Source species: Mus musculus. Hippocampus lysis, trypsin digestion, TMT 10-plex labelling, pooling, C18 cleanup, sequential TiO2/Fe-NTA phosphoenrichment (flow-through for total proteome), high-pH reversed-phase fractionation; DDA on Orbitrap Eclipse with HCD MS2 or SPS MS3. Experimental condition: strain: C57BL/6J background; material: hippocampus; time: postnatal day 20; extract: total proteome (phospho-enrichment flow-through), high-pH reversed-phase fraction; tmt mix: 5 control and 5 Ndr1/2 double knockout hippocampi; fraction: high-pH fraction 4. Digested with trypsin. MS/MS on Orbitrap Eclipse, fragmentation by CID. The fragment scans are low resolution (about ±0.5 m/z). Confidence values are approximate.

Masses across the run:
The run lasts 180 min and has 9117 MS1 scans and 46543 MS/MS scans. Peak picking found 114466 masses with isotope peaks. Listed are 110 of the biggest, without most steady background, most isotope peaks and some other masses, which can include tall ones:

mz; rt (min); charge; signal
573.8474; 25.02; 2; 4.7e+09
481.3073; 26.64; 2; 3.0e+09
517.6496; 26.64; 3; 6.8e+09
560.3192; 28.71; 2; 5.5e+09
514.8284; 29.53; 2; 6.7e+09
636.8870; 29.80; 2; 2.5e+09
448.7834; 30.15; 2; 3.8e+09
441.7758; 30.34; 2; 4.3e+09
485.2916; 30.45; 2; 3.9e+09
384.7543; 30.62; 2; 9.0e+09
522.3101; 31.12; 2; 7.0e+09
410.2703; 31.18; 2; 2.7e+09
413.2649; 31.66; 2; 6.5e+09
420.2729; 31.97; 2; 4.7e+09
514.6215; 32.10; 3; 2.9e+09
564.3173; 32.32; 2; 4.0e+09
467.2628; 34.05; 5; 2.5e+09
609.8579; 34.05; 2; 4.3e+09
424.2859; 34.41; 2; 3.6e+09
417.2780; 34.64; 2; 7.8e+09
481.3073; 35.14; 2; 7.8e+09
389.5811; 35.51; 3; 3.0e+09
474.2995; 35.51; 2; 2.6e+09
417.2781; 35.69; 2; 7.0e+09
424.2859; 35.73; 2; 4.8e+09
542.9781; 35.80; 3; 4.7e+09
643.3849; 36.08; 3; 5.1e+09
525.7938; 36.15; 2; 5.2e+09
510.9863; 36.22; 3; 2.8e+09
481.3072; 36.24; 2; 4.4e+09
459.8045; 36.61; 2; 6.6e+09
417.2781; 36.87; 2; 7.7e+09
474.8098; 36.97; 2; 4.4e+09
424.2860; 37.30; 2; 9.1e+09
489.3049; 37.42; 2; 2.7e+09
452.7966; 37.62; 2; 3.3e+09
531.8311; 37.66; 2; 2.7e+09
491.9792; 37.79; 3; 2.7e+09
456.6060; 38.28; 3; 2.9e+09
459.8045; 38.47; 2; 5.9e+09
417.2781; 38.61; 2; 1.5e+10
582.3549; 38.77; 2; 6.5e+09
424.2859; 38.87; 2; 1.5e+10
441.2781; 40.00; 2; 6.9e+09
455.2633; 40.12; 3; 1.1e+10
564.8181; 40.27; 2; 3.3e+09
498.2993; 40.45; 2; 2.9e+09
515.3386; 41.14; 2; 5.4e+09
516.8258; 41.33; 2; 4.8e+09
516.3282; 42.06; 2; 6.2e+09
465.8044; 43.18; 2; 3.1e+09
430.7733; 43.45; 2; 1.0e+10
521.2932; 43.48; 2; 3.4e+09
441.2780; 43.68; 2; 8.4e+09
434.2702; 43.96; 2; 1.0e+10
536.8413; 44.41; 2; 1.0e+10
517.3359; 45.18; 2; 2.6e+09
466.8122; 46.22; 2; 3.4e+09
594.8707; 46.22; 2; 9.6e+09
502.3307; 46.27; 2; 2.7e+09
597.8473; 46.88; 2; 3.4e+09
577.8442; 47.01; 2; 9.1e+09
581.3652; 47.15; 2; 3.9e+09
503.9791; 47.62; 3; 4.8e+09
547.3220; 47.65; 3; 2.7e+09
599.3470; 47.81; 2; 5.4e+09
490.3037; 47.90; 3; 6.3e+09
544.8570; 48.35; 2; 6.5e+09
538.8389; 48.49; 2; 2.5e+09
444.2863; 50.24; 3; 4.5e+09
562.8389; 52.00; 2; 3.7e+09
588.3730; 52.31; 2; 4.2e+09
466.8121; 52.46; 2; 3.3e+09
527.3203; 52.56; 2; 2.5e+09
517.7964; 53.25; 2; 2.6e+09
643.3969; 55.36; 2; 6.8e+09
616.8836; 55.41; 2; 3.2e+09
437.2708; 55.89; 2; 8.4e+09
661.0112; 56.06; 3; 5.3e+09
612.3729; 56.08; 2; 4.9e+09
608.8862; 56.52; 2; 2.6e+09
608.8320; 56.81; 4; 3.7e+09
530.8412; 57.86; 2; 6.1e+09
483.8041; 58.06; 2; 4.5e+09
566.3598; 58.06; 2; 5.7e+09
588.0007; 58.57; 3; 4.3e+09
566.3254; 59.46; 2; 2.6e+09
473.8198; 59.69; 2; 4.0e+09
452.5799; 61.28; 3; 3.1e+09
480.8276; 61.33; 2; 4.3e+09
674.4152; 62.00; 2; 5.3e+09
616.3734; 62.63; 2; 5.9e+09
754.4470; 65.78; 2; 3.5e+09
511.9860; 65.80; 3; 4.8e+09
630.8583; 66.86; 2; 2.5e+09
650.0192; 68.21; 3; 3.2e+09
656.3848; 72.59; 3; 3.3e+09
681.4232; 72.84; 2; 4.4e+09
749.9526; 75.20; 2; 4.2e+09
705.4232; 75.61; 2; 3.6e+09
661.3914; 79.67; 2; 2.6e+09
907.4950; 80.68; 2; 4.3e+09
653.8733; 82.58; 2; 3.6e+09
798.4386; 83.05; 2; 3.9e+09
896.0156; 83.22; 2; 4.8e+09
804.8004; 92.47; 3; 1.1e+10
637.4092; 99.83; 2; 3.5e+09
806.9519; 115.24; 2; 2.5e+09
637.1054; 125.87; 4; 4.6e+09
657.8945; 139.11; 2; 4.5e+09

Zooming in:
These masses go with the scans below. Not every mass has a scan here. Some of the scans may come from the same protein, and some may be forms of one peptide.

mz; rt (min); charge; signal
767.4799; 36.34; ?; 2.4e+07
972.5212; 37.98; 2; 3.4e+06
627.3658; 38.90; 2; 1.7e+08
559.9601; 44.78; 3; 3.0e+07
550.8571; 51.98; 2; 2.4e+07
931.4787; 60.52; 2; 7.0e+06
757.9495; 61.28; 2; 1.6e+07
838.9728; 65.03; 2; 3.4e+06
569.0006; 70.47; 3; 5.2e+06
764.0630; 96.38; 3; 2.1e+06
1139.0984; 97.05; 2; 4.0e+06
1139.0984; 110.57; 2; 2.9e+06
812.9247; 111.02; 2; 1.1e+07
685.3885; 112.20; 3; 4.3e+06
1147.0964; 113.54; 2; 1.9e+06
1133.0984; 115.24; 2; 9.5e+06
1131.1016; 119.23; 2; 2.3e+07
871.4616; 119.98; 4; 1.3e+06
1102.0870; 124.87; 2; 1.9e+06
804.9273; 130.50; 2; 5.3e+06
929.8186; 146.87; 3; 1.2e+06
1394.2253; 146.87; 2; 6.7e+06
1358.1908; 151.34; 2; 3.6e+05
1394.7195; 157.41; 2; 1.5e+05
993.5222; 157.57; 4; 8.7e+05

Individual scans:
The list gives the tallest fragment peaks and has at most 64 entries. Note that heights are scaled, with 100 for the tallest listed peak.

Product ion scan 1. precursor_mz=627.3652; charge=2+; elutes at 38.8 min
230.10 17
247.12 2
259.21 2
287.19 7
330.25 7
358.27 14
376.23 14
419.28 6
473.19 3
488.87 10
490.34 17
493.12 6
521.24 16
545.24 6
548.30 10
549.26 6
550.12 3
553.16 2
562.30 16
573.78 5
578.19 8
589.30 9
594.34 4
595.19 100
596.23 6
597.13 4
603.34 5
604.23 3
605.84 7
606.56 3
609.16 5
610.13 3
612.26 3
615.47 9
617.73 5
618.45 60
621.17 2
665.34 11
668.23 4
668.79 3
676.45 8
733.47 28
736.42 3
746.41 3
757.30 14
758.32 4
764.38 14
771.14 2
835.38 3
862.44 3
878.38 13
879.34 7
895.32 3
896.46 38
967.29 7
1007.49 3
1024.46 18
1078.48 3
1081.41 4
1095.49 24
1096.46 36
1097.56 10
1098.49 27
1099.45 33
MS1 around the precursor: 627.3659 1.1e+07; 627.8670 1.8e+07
Top candidate: (tmt)-GAYGSVNK(tmt) (confident, 99%)
Explained peaks:
- y1, 376.23
- y2, 490.34
- y3, 589.30
- y4, 676.45
- y5, 733.47
- y6, 896.46
- b1, 287.19
- b3, 521.24
- b4, 578.19
- b5, 665.34
- b6, 764.38
- b7, 878.38
- y2-NH3, 473.19
- b6-H2O, 746.41
- a1, 259.21
- a2, 330.25
- a6, 736.42
- b2 or y1-H2O, 358.27
- precursor-H2O^2, 618.45
- b7 iso1, 879.34

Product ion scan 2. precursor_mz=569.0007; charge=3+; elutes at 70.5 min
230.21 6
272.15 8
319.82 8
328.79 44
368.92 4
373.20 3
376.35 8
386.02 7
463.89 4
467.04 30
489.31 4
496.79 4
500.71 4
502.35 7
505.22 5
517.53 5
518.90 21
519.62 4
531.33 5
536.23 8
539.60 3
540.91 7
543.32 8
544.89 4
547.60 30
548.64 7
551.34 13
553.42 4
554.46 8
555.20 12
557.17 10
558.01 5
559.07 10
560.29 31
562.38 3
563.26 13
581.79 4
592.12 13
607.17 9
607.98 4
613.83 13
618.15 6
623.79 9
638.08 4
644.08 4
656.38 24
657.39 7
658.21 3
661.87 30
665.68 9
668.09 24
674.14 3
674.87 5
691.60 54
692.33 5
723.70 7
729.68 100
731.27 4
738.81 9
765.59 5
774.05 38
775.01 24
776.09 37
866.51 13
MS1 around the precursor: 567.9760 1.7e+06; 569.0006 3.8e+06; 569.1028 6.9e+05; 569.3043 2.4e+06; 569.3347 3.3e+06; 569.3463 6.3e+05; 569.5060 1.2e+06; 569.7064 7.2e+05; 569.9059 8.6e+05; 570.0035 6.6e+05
Top candidate: (tmt)-TEALEALRSEK(tmt) (probable, 90%)
Explained peaks:
- y1, 376.35
- y2, 505.22
- y6^2, 467.04
- y9^2, 623.79
- b8^2, 557.17
- b10^2, 665.68
- b10-H2O^2, 656.38
- b9-H2O^2 or y3, 592.12
- precursor-H2O^3, 563.26

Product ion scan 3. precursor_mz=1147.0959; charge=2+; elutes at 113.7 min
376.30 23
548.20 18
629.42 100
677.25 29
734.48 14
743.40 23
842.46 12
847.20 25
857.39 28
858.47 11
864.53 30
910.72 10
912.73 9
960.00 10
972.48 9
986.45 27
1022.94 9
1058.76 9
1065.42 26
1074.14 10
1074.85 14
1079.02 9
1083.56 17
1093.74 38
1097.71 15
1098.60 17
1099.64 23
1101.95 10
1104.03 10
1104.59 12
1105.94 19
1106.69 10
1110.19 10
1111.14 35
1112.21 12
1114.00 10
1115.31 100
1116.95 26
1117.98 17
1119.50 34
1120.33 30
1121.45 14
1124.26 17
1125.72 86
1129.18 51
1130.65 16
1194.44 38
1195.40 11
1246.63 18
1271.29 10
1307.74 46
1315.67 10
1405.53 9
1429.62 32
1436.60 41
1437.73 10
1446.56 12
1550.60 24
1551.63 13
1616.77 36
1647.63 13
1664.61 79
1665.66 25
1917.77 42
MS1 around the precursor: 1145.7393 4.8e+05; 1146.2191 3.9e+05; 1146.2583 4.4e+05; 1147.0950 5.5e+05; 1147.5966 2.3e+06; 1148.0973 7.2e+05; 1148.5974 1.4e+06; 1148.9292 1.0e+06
Top candidate: (tmt)-GFNEGLW(diox)EIENNPGVK(tmt) (probable, 90%)
Explained peaks:
- y1, 376.30
- y4, 629.42
- y5, 743.40
- y6, 857.39
- y7, 986.45
- y8, 1099.64
- y10, 1446.56
- y12, 1616.77
- b3, 548.20
- b4, 677.25
- b7, 1065.42
- b8, 1194.44
- b9, 1307.74
- b10, 1436.60
- b11, 1550.60
- b12, 1664.61
- b15, 1917.77
- y10-NH3, 1429.62
- y13-H2O^2, 864.53
- b12-NH3, 1647.63
- y6 iso1, 858.47
- b8 iso1, 1195.40
- b10 iso1, 1437.73
- b11 iso1, 1551.63
- b12 iso1, 1665.66

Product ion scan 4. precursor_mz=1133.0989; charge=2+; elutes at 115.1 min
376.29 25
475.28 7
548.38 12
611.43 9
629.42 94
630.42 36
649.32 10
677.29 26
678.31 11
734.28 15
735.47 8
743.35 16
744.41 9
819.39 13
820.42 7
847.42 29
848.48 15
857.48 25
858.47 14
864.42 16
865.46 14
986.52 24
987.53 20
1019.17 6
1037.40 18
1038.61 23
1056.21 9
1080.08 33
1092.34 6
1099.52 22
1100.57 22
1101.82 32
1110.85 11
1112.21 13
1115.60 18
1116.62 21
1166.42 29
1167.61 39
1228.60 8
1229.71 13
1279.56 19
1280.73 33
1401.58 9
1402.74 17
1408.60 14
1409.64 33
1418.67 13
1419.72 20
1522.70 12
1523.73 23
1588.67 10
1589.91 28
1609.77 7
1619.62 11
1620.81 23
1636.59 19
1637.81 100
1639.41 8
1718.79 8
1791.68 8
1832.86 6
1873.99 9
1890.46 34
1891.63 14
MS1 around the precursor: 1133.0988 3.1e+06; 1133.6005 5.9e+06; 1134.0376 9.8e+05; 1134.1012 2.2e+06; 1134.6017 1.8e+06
Against scan 3, this peptide measures about 27.99 Da lighter. The peaks in common include scan 3's b3, b4, y1, y4, y5, y6, y7 and y8. Shifted by that mass: that scan's b7 to 1037.40, b8 to 1166.42, b9 to 1279.56, b10 to 1408.60, b11 to 1522.70.
Top candidate: (tmt)-GFNEGLW(kyn)EIENNPGVK(tmt) (probable, 90%)
Explained peaks:
- y1, 376.29
- y2, 475.28
- y4, 629.42
- y5, 743.35
- y6, 857.48
- y7, 986.52
- y8, 1099.52
- y9, 1228.60
- y10, 1418.67
- b3, 548.38
- b4, 677.29
- b5, 734.28
- b6, 847.42
- b7, 1037.40
- b8, 1166.42
- b9, 1279.56
- b10, 1408.60
- b11, 1522.70
- y4-H2O, 611.43
- a4, 649.32
- a6, 819.39
- y4 iso1, 630.42
- b4 iso1, 678.31
- b5 iso1, 735.47
- y5 iso1, 744.41
- b6 iso1, 848.48
- y6 iso1, 858.47

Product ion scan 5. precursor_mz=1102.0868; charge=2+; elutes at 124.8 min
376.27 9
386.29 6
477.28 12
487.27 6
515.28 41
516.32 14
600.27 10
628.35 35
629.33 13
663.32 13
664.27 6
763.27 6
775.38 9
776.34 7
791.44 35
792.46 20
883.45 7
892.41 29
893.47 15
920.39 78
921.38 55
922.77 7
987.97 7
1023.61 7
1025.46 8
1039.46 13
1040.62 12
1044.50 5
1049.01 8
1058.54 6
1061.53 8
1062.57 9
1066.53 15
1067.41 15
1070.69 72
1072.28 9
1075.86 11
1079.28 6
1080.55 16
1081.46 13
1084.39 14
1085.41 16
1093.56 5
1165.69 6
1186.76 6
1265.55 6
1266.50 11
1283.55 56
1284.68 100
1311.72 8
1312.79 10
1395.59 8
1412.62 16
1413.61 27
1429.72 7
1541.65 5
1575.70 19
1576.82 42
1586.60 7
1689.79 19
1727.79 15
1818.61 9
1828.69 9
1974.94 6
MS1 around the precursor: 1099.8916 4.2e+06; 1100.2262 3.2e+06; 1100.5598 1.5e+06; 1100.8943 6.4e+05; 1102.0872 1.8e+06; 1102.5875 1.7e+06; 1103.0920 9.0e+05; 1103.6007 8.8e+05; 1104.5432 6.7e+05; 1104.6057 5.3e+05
Top candidate: (tmt)-GVEIYEPFFTQGETK(tmt) (confident, 99%)
Explained peaks:
- y1, 376.27
- y2, 477.28
- y4, 663.32
- y6, 892.41
- y7, 1039.46
- y9, 1283.55
- y11, 1575.70
- b2, 386.29
- b3, 515.28
- b4, 628.35
- b6, 920.39
- b9, 1311.72
- y9-H2O, 1265.55
- y9-NH3, 1266.50
- y10-NH3, 1395.59
- a3, 487.27
- a4, 600.27
- a5, 763.27
- y5 or b5, 791.44
- y10 or b10, 1412.62
- b3 iso1, 516.32
- b4 iso1, 629.33
- y4 iso1, 664.27
- y6 iso1, 893.47
- b6 iso1, 921.38

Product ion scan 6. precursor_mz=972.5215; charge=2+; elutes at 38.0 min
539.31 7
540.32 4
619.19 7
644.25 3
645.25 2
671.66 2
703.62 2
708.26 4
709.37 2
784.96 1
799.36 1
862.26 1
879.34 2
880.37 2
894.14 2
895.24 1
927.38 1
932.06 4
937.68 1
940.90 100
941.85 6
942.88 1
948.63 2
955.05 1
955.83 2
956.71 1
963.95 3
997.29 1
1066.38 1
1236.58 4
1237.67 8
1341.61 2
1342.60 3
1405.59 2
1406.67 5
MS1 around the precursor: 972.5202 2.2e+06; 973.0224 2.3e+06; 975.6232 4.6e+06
Top candidate: (tmt)-M(ox)SEDK(tmt)PQDYK(tmt) (probable, 90%)
Explained peaks:
- y2, 539.31
- y5, 879.34
- y6, 1236.58
- b4, 708.26
- b8, 1405.59
- b4 iso1, 709.37

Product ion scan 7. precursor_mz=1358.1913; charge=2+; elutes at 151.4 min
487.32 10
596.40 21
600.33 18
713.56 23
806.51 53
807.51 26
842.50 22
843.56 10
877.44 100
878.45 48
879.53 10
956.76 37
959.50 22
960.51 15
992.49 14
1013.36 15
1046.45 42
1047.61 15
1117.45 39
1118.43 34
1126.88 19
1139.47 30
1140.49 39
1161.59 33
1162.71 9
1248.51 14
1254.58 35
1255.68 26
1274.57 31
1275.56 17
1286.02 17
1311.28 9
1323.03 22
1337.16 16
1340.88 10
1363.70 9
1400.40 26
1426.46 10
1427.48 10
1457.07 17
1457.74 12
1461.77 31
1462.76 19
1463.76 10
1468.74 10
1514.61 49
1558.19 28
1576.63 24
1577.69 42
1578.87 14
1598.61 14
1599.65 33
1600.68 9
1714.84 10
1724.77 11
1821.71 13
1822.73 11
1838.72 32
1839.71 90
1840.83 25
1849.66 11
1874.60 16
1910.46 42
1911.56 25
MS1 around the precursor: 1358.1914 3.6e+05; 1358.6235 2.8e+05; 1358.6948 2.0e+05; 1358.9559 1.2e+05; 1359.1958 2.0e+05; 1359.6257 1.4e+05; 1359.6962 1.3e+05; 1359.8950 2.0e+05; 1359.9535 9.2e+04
Top candidate: (tmt)-AVSIIEC(cam)DMNVDFDAPLGYK(tmt) (confident, 99%)
Explained peaks:
- y3, 596.40
- y5, 806.51
- y6, 877.44
- y7, 992.49
- y8, 1139.47
- y9, 1254.58
- y12, 1598.61
- b3, 487.32
- b4, 600.33
- b5, 713.56
- b6, 842.50
- b8, 1117.45
- b9, 1248.51
- b11, 1461.77
- b12, 1576.63
- b14, 1838.72
- b14-NH3, 1821.71
- y5 iso1, 807.51
- b6 iso1, 843.56
- y6 iso1, 878.45
- b8 iso1, 1118.43
- y9 iso1, 1255.68
- b11 iso1, 1462.76
- b14-NH3 iso1, 1822.73

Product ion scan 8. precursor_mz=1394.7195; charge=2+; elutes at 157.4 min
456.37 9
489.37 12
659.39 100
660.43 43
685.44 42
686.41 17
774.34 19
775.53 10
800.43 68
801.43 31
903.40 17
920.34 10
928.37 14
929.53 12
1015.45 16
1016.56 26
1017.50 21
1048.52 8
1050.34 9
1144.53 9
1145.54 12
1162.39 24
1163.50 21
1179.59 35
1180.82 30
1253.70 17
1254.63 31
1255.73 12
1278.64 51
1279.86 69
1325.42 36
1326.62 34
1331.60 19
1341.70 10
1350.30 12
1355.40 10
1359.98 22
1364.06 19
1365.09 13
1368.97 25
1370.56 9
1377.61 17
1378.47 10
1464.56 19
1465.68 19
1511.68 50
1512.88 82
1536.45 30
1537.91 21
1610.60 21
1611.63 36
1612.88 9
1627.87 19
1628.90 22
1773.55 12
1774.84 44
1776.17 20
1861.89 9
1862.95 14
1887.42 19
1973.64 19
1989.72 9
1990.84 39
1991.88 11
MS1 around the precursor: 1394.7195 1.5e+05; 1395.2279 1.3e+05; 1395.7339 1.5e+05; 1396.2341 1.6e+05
Top candidate: (tmt)-NN(deam)LSFIETSALDSTNVEEAFK(tmt) (possible, 40%); or (tmt)-N(deam)NLSFIETSALDSTNVEEAFK(tmt) (unlikely, 15%)
Explained peaks, taking the likeliest candidate:
- y9, 1253.70
- b4, 659.39
- b7, 1048.52
- b4 iso1, 660.43

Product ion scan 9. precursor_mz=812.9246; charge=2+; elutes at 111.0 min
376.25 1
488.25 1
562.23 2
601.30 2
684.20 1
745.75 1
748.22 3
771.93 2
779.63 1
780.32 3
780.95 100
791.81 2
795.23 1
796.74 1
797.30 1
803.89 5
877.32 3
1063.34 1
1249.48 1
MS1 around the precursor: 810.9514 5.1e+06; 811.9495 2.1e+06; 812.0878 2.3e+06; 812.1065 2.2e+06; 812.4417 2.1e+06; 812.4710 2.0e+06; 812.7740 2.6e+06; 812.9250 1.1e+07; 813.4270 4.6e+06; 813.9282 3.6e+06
Top candidate: (tmt)-EELM(ox)EWWK(tmt) (probable, 90%)
Explained peaks:
- y1, 376.25
- y2, 562.23
- b6, 1063.34
- precursor-H2O^2, 803.89

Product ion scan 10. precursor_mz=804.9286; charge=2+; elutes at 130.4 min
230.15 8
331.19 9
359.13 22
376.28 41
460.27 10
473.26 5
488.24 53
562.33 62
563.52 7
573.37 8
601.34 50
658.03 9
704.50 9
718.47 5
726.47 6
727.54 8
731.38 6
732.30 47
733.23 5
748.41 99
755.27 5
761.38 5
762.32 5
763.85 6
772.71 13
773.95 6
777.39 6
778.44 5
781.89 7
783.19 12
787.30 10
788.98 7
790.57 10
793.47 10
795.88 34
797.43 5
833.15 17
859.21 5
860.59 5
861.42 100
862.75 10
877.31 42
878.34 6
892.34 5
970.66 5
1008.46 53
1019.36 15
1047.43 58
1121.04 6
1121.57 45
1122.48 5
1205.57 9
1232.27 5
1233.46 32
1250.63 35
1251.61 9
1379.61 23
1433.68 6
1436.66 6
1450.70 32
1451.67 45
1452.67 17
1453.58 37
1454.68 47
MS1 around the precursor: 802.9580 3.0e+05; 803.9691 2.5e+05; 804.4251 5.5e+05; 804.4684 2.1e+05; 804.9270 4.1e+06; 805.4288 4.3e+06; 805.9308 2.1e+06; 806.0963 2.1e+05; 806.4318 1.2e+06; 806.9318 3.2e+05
Relative to scan 9, this peptide measures about 15.99 Da lighter. Recurring here: scan 9's y1 and y2. Moved by the same mass: that scan's b6 to 1047.43.
Top candidate: (tmt)-EELMEWWK(tmt) (confident, 99%)
Explained peaks:
- y1, 376.28
- y2, 562.33
- y3, 748.41
- y4, 877.31
- y5, 1008.46
- y6, 1121.57
- y7, 1250.63
- b1, 359.13
- b2, 488.24
- b3, 601.34
- b4, 732.30
- b5, 861.42
- b6, 1047.43
- b7, 1233.46
- y3-NH3, 731.38
- a1, 331.19
- a2, 460.27
- a3, 573.37
- a7, 1205.57
- precursor-H2O^2, 795.88
- y2 iso1, 563.52
- b4 iso1, 733.23
- y4 iso1, 878.34
- y6 iso1, 1122.48
- y7 iso1, 1251.61

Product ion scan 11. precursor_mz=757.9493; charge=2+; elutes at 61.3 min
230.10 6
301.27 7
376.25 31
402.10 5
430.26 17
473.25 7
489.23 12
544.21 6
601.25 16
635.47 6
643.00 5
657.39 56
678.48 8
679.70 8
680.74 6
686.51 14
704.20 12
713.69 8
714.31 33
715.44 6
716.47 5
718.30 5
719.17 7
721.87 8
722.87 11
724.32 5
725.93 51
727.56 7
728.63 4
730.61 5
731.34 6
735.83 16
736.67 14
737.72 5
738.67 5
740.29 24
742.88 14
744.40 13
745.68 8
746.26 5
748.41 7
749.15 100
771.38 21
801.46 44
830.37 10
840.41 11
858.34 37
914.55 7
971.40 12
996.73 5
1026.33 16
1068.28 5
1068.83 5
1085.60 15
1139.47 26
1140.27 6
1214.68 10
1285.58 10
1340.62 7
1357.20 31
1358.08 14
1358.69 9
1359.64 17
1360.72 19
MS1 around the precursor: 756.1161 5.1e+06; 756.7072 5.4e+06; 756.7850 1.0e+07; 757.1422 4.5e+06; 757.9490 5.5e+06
Top candidate: (tmt)-AENGLGSPAIK(tmt) (confident, 99%)
Explained peaks:
- y1, 376.25
- y2, 489.23
- y4, 657.39
- y5, 744.40
- y6, 801.46
- y7, 914.55
- y8, 971.40
- y9, 1085.60
- y10, 1214.68
- b1, 301.27
- b2, 430.26
- b3, 544.21
- b4, 601.25
- b5, 714.31
- b6, 771.38
- b7, 858.34
- b9, 1026.33
- b10, 1139.47
- b7-H2O, 840.41
- a2, 402.10
- a7, 830.37
- precursor-H2O^2, 749.15
- b5 iso1, 715.44
- b10 iso1, 1140.27

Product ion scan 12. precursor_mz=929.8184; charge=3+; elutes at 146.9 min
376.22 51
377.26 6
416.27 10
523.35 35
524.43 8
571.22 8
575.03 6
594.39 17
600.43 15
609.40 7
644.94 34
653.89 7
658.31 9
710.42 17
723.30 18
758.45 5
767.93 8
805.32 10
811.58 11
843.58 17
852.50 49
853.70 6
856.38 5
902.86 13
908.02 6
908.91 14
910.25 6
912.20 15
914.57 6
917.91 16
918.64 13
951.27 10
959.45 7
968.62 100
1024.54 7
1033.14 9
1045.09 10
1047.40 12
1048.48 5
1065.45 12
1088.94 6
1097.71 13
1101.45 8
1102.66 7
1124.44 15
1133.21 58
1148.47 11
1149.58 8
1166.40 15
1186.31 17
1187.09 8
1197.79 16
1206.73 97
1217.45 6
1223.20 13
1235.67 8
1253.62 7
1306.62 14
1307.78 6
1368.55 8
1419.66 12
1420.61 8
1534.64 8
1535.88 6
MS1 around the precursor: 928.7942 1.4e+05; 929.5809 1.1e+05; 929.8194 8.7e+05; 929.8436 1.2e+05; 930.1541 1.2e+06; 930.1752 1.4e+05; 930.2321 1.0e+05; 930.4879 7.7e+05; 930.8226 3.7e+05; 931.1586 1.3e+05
Top candidate: (tmt)-NNLSFIETSALDSTNVEEAFK(tmt) (confident, 99%)
Explained peaks:
- y1, 376.22
- y2, 523.35
- y3, 594.39
- y4, 723.30
- y5, 852.50
- y6, 951.27
- y8, 1166.40
- y9, 1253.62
- y10, 1368.55
- b3, 571.22
- b4, 658.31
- b5, 805.32
- b7, 1047.40
- b8, 1148.47
- b9, 1235.67
- b10, 1306.62
- b10^2, 653.89
- b11, 1419.66
- b11^2, 710.42
- b12, 1534.64
- b16^2, 968.62
- b17^2, 1033.14
- b18^2, 1097.71
- b19^2, 1133.21
- b20^2, 1206.73
- b9-H2O, 1217.45
- b10-H2O^2, 644.94
- b16-H2O^2, 959.45
- b20-H2O^2, 1197.79
- b13^2 or y13-H2O^2, 811.58
- b6 or b15^2, 918.64
- y7 or y17^2, 1065.45
- y1 iso1, 377.26
- y2 iso1, 524.43
- b10 iso1, 1307.78
- b11 iso1, 1420.61

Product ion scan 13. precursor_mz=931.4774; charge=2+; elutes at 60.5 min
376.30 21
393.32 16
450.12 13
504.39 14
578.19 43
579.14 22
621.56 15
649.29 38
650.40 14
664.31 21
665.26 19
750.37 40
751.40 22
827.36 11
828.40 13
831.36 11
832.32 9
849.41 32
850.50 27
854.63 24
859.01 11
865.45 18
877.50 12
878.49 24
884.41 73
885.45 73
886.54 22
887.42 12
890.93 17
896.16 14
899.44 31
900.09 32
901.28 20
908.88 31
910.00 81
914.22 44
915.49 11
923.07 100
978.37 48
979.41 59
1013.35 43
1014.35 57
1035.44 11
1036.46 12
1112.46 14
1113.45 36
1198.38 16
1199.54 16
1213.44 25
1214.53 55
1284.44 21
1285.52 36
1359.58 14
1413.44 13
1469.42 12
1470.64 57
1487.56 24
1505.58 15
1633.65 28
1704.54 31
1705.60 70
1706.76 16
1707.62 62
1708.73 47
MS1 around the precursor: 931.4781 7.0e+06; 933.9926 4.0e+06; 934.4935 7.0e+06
Top candidate: (tmt)-YGQATVEGYC(cam)QK(tmt) (confident, 99%)
Explained peaks:
- y1, 376.30
- y2, 504.39
- y3, 664.31
- y4, 827.36
- y5, 884.41
- y6, 1013.35
- y7, 1112.46
- y8, 1213.44
- b1, 393.32
- b2, 450.12
- b3, 578.19
- b4, 649.29
- b5, 750.37
- b6, 849.41
- b7, 978.37
- b8, 1035.44
- b6-H2O, 831.36
- b3 iso1, 579.14
- b4 iso1, 650.40
- b5 iso1, 751.40

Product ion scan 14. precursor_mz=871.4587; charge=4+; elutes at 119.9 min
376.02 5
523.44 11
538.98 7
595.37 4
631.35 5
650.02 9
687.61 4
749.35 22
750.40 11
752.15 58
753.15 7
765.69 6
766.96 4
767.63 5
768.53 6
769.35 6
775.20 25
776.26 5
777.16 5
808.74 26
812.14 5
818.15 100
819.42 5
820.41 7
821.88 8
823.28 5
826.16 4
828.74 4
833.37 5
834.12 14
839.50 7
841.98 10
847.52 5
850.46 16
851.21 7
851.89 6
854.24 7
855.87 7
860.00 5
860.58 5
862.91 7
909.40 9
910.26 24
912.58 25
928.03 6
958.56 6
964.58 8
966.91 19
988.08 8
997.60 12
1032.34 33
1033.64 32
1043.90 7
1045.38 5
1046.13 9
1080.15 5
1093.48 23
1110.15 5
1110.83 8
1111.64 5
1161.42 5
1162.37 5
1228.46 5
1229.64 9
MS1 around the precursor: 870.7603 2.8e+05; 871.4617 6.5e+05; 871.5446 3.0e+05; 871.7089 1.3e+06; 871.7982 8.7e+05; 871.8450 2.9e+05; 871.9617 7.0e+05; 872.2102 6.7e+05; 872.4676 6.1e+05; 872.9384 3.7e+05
Top candidate: (tmt)-SFEGRELLVIELSDNPGVHEPGEPEFK(tmt) (confident, 99%)
Explained peaks:
- y1, 376.02
- y2, 523.44
- y4, 749.35
- y7, 1032.34
- y13^2, 833.37
- b11^2, 752.15
- b12^2, 808.74
- b13^2, 851.89
- b14^2, 909.40
- b15^2, 966.91
- b18^2, 1093.48
- b20^3, 818.15
- b4 or y9^2, 650.02
- y4 iso1, 750.40

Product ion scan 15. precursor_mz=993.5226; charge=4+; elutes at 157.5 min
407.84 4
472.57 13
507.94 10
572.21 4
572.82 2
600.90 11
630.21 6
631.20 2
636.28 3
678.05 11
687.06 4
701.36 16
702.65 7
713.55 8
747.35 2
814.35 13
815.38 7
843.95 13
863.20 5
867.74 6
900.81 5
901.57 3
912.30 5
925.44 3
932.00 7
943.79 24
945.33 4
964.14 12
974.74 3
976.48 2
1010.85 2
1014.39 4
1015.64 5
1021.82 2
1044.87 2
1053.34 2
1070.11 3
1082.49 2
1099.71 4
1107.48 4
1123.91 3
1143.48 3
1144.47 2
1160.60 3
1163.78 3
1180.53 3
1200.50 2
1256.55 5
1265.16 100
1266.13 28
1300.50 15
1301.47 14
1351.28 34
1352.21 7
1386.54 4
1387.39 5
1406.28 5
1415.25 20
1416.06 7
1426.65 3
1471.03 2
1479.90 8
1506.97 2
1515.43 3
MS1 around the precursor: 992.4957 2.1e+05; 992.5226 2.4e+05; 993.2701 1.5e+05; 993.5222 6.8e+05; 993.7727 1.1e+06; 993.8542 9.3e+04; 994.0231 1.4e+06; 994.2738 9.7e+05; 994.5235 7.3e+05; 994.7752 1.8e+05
Top candidate: (tmt)-EAAEAIEAEGATAPLTELLHSRNEGVATYAAAVLFR (probable, 90%)
Explained peaks:
- y7, 747.35
- y10, 1082.49
- y23^2, 1265.16
- y24^2, 1300.50
- y27^2, 1415.25
- y27^3, 943.79
- b4, 630.21
- b5, 701.36
- b6, 814.35
- b7^2, 472.57
- b8, 1014.39
- b8^2, 507.94
- b9, 1143.48
- b10, 1200.50
- b10^2, 600.90
- b26^3, 964.14
- b7-H2O, 925.44
- b4 iso1, 631.20
- b6 iso1, 815.38
- b9 iso1, 1144.47

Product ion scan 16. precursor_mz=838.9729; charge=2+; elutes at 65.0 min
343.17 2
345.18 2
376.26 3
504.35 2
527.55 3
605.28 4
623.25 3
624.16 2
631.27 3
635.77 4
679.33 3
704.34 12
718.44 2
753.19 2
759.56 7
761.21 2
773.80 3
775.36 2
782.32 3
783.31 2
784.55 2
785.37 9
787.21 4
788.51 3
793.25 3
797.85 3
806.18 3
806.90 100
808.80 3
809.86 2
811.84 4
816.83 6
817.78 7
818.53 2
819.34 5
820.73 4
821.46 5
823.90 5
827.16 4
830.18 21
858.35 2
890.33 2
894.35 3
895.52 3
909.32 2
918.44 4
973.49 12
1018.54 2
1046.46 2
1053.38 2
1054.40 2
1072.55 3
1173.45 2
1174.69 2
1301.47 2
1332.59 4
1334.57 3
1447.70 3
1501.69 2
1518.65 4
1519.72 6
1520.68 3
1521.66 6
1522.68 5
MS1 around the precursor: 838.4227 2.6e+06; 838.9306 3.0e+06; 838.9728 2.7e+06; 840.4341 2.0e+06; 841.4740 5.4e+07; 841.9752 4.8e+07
Top candidate: (tmt)-LC(cam)QQVDVTQK(tmt) (confident, 99%)
Explained peaks:
- y1, 376.26
- y2, 504.35
- y3, 605.28
- y4, 704.34
- y5, 819.34
- y6, 918.44
- y7, 1046.46
- y9, 1334.57
- b1, 343.17
- b3, 631.27
- b5, 858.35
- b6, 973.49
- b7, 1072.55
- b8, 1173.45
- b9, 1301.47
- precursor-H2O^2, 830.18

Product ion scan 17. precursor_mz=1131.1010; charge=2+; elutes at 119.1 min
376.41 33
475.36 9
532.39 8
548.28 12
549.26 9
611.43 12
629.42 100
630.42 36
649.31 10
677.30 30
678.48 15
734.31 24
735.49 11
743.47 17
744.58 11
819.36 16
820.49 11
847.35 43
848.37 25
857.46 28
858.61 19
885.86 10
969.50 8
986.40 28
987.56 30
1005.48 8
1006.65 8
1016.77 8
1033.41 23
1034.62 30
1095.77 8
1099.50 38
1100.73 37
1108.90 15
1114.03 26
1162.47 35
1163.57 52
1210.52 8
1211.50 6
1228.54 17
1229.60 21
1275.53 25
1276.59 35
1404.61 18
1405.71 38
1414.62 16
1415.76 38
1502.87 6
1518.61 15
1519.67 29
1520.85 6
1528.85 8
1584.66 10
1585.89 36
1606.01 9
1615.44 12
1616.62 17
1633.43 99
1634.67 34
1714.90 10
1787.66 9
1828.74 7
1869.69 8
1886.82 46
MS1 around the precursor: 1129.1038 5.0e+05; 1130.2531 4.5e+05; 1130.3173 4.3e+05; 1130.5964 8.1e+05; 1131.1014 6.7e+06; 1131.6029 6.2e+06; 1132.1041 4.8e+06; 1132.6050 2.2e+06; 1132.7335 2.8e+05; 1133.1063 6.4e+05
Relative to scan 4, this peptide measures about 4.00 Da lighter. Shared peaks include that scan's b6, y2, y4, y5, y6, y7, y8 and y9. Moved by the same mass: that scan's b7 to 1033.41, b8 to 1162.47, b9 to 1275.53, b10 to 1404.61, b11 to 1518.61.
Top candidate: (tmt)-GFNEGLWEIENNPGVK(tmt) (confident, 99%)
Explained peaks:
- y2, 475.36
- y3, 532.39
- y4, 629.42
- y5, 743.47
- y6, 857.46
- y7, 986.40
- y8, 1099.50
- y9, 1228.54
- y10, 1414.62
- y12, 1584.66
- b3, 548.28
- b4, 677.30
- b5, 734.31
- b6, 847.35
- b7, 1033.41
- b8, 1162.47
- b9, 1275.53
- b10, 1404.61
- b11, 1518.61
- y4-H2O, 611.43
- y7-NH3, 969.50
- y9-H2O, 1210.52
- a4, 649.31
- a6, 819.36
- a7, 1005.48
- y4 iso1, 630.42
- b4 iso1, 678.48
- b5 iso1, 735.49
- b6 iso1, 848.37
- y6 iso1, 858.61

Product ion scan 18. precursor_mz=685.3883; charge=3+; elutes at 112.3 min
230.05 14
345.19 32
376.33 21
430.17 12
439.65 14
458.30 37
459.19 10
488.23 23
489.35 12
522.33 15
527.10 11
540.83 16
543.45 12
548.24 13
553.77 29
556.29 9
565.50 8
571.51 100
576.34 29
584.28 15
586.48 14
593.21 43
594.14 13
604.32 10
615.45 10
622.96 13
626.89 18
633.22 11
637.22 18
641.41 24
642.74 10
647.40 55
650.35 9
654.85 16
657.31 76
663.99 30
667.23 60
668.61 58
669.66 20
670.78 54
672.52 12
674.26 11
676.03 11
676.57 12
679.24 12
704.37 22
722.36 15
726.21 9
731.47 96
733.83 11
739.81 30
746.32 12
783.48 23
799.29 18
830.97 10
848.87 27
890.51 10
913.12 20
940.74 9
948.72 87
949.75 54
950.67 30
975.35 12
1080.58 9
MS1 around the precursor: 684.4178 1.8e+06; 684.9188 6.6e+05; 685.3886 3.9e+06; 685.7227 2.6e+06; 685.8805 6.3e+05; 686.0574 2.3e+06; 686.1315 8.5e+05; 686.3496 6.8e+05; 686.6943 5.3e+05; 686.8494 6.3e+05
Top candidate: (tmt)-SFEERVETTVASLK(tmt) (confident, 99%)
Explained peaks:
- y1, 376.33
- y3, 576.34
- y4, 647.40
- y5, 746.32
- y7, 948.72
- y10^2, 667.23
- y11^2, 731.47
- y11^3, 488.23
- b3, 593.21
- b4, 722.36
- b7^2, 553.77
- b8^2, 604.32
- b9^2, 654.85
- b11^2, 739.81
- b12^2, 783.48
- b10^2 or b4-H2O, 704.37
- b3 iso1, 594.14
- y7 iso1, 949.75

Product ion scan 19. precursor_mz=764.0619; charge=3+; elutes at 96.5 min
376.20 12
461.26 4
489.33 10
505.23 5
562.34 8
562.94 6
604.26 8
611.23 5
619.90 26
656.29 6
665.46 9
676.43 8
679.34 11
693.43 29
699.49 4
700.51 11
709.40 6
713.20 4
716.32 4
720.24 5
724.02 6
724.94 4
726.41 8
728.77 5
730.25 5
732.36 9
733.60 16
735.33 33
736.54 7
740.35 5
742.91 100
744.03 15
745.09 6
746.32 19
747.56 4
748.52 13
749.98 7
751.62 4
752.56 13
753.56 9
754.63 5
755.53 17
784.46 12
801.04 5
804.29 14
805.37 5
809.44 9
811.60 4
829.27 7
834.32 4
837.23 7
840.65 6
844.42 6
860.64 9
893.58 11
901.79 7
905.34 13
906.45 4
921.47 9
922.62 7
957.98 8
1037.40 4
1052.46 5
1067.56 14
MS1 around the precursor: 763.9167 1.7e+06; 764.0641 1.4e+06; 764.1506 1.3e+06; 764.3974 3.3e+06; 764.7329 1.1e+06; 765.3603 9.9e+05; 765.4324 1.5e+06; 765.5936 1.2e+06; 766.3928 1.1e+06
Top candidate: (tmt)-ISPEQHW(ox)DFTAEDLK(tmt) (likely, 75%)
Explained peaks:
- y1, 376.20
- y2, 489.33
- y3, 604.26
- y5, 804.29
- y6, 905.34
- y7, 1052.46
- b4, 656.29
- b5, 784.46
- b6, 921.47
- b6^2, 461.26
- b7^2, 562.34
- b8^2, 619.90
- b9^2, 693.43
- b14^2, 957.98
- y9-H2O^2, 676.43
- b10-H2O^2 or b10-NH3^2, 735.33
- y5 iso1, 805.37
- y6 iso1, 906.45
- b6 iso1, 922.62

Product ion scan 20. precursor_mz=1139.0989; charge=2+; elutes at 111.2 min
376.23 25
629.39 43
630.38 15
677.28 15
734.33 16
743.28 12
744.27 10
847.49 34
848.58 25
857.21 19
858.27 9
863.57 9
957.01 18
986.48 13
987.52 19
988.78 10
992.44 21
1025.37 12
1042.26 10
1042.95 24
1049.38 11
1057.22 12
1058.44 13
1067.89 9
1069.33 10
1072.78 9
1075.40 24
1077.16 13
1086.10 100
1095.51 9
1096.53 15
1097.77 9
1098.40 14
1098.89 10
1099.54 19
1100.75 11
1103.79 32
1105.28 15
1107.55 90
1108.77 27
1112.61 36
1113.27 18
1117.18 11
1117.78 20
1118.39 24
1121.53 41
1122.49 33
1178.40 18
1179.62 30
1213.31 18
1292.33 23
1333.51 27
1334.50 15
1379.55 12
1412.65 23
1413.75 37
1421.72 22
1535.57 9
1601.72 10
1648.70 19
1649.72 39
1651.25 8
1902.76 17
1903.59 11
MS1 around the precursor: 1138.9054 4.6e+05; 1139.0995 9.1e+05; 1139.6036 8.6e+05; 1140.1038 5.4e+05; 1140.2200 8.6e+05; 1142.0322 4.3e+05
Relative to scan 17, this peptide measures about 16.00 Da heavier. The peaks in common include that scan's b4, b5, b6, y4, y5, y7 and y8. Moved by the same mass: that scan's b7 to 1049.38, b8 to 1178.40.
Top candidate: (tmt)-GFNEGLW(ox)EIENNPGVK(tmt) (likely, 75%)
Explained peaks:
- y1, 376.23
- y4, 629.39
- y5, 743.28
- y7, 986.48
- y8, 1099.54
- b4, 677.28
- b5, 734.33
- b6, 847.49
- b7, 1049.38
- b8, 1178.40
- b12, 1648.70
- y10-H2O, 1412.65
- y10-NH3, 1413.75
- y4 iso1, 630.38

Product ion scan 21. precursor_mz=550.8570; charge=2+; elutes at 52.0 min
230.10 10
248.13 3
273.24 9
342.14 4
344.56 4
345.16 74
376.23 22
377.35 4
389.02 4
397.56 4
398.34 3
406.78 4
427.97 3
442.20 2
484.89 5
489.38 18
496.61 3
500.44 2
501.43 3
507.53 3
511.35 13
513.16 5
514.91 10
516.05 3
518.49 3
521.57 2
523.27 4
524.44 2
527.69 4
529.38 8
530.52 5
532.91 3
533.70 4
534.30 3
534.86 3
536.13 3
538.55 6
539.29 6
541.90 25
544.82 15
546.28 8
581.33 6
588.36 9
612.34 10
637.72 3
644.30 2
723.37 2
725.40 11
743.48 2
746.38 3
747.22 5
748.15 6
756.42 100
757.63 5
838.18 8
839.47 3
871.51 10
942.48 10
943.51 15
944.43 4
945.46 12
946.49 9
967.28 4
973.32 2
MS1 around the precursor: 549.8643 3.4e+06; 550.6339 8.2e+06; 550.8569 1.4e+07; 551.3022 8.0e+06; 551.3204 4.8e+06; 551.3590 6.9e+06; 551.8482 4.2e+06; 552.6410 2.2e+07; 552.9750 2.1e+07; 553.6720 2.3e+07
Top candidate: unidentified

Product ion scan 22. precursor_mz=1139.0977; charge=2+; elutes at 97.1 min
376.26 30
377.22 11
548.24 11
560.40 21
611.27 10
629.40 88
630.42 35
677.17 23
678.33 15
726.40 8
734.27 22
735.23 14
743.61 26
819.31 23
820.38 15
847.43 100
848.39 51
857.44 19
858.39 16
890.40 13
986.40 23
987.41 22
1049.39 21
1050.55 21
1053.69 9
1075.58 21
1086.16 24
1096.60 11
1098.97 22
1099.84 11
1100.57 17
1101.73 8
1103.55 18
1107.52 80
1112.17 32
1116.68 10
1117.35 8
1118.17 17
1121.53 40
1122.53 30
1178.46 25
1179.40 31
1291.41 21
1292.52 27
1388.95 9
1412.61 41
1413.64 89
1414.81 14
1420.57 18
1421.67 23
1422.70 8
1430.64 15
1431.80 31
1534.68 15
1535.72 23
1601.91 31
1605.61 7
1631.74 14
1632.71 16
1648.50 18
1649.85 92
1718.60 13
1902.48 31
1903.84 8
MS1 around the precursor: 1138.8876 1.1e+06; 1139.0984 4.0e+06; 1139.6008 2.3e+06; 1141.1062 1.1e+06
Compared with scan 17, the neutral mass is about 15.99 Da heavier. The peaks in common include scan 17's b3, b4, b5, b6, y4, y5, y6 and y7. Moved by the same mass: scan 17's b7 to 1049.39, b8 to 1178.46, b9 to 1291.41, b10 to 1420.57, b11 to 1534.68.
Top candidate: (tmt)-GFNEGLW(ox)EIENNPGVK(tmt) (probable, 90%)
Explained peaks:
- y1, 376.26
- y4, 629.40
- y5, 743.61
- y6, 857.44
- y7, 986.40
- y10, 1430.64
- b3, 548.24
- b4, 677.17
- b5, 734.27
- b6, 847.43
- b7, 1049.39
- b8, 1178.46
- b9, 1291.41
- b10, 1420.57
- b11, 1534.68
- y4-H2O, 611.27
- y5-NH3, 726.40
- b12-NH3, 1631.74
- a6, 819.31
- y4 iso1, 630.42
- b5 iso1, 735.23
- b6 iso1, 848.39
- b12-NH3 iso1, 1632.71

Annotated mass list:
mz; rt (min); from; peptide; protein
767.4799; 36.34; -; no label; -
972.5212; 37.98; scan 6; (tmt)-M(ox)SEDK(tmt)PQDYK(tmt); Ctnnb1
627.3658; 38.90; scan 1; (tmt)-GAYGSVNK(tmt); Map2k4
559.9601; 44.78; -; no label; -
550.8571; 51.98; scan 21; no label; -
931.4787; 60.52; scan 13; (tmt)-YGQATVEGYC(cam)QK(tmt); Pgm3
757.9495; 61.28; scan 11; (tmt)-AENGLGSPAIK(tmt); Mdga2
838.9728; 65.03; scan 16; (tmt)-LC(cam)QQVDVTQK(tmt); Mfn1
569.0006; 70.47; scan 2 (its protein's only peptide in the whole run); (tmt)-TEALEALRSEK(tmt); Golga5 (rests on one peptide)
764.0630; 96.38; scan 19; (tmt)-ISPEQHW(ox)DFTAEDLK(tmt) (uncertain); Map2k4, if the peptide is right
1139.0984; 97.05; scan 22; (tmt)-GFNEGLW(ox)EIENNPGVK(tmt); Hdgfl3
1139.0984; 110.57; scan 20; (tmt)-GFNEGLW(ox)EIENNPGVK(tmt) (uncertain); Hdgfl3, if the peptide is right
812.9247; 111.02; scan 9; (tmt)-EELM(ox)EWWK(tmt); Cpe
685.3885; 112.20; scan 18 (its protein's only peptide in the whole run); (tmt)-SFEERVETTVASLK(tmt); Tpd52l1 (rests on one peptide)
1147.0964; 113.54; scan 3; (tmt)-GFNEGLW(diox)EIENNPGVK(tmt); Hdgfl3
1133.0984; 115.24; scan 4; (tmt)-GFNEGLW(kyn)EIENNPGVK(tmt); Hdgfl3
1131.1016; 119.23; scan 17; (tmt)-GFNEGLWEIENNPGVK(tmt); Hdgfl3
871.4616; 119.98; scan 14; (tmt)-SFEGRELLVIELSDNPGVHEPGEPEFK(tmt); Cpe
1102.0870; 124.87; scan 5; (tmt)-GVEIYEPFFTQGETK(tmt); Mdga2
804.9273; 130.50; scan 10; (tmt)-EELMEWWK(tmt); Cpe
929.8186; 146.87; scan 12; (tmt)-NNLSFIETSALDSTNVEEAFK(tmt); Rab11b
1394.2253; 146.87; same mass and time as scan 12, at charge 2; (tmt)-NNLSFIETSALDSTNVEEAFK(tmt); Rab11b
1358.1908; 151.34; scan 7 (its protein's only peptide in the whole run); (tmt)-AVSIIEC(cam)DMNVDFDAPLGYK(tmt); Ufd1 (rests on one peptide)
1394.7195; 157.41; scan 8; (tmt)-NN(deam)LSFIETSALDSTNVEEAFK(tmt) (only a guess); Rab11b, if the peptide is right
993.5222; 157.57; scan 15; (tmt)-EAAEAIEAEGATAPLTELLHSRNEGVATYAAAVLFR; Ctnnb1

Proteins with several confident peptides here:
- Scans 5 and 11: 2 peptides of MAM domain-containing glycosylphosphatidylinositol anchor protein 2 (Mdga2, P60755). These scans cover residues 112-122 and 185-199 of its 949 residues.
- Scans 6 and 15: 2 peptides of Catenin beta-1 (Ctnnb1, Q02248). These scans cover residues 626-671 of its 781 residues.
- Scans 9, 10 and 14: 2 peptides of Carboxypeptidase E (Cpe, Q00493). These scans cover residues 82-108 and 461-468 of its 476 residues.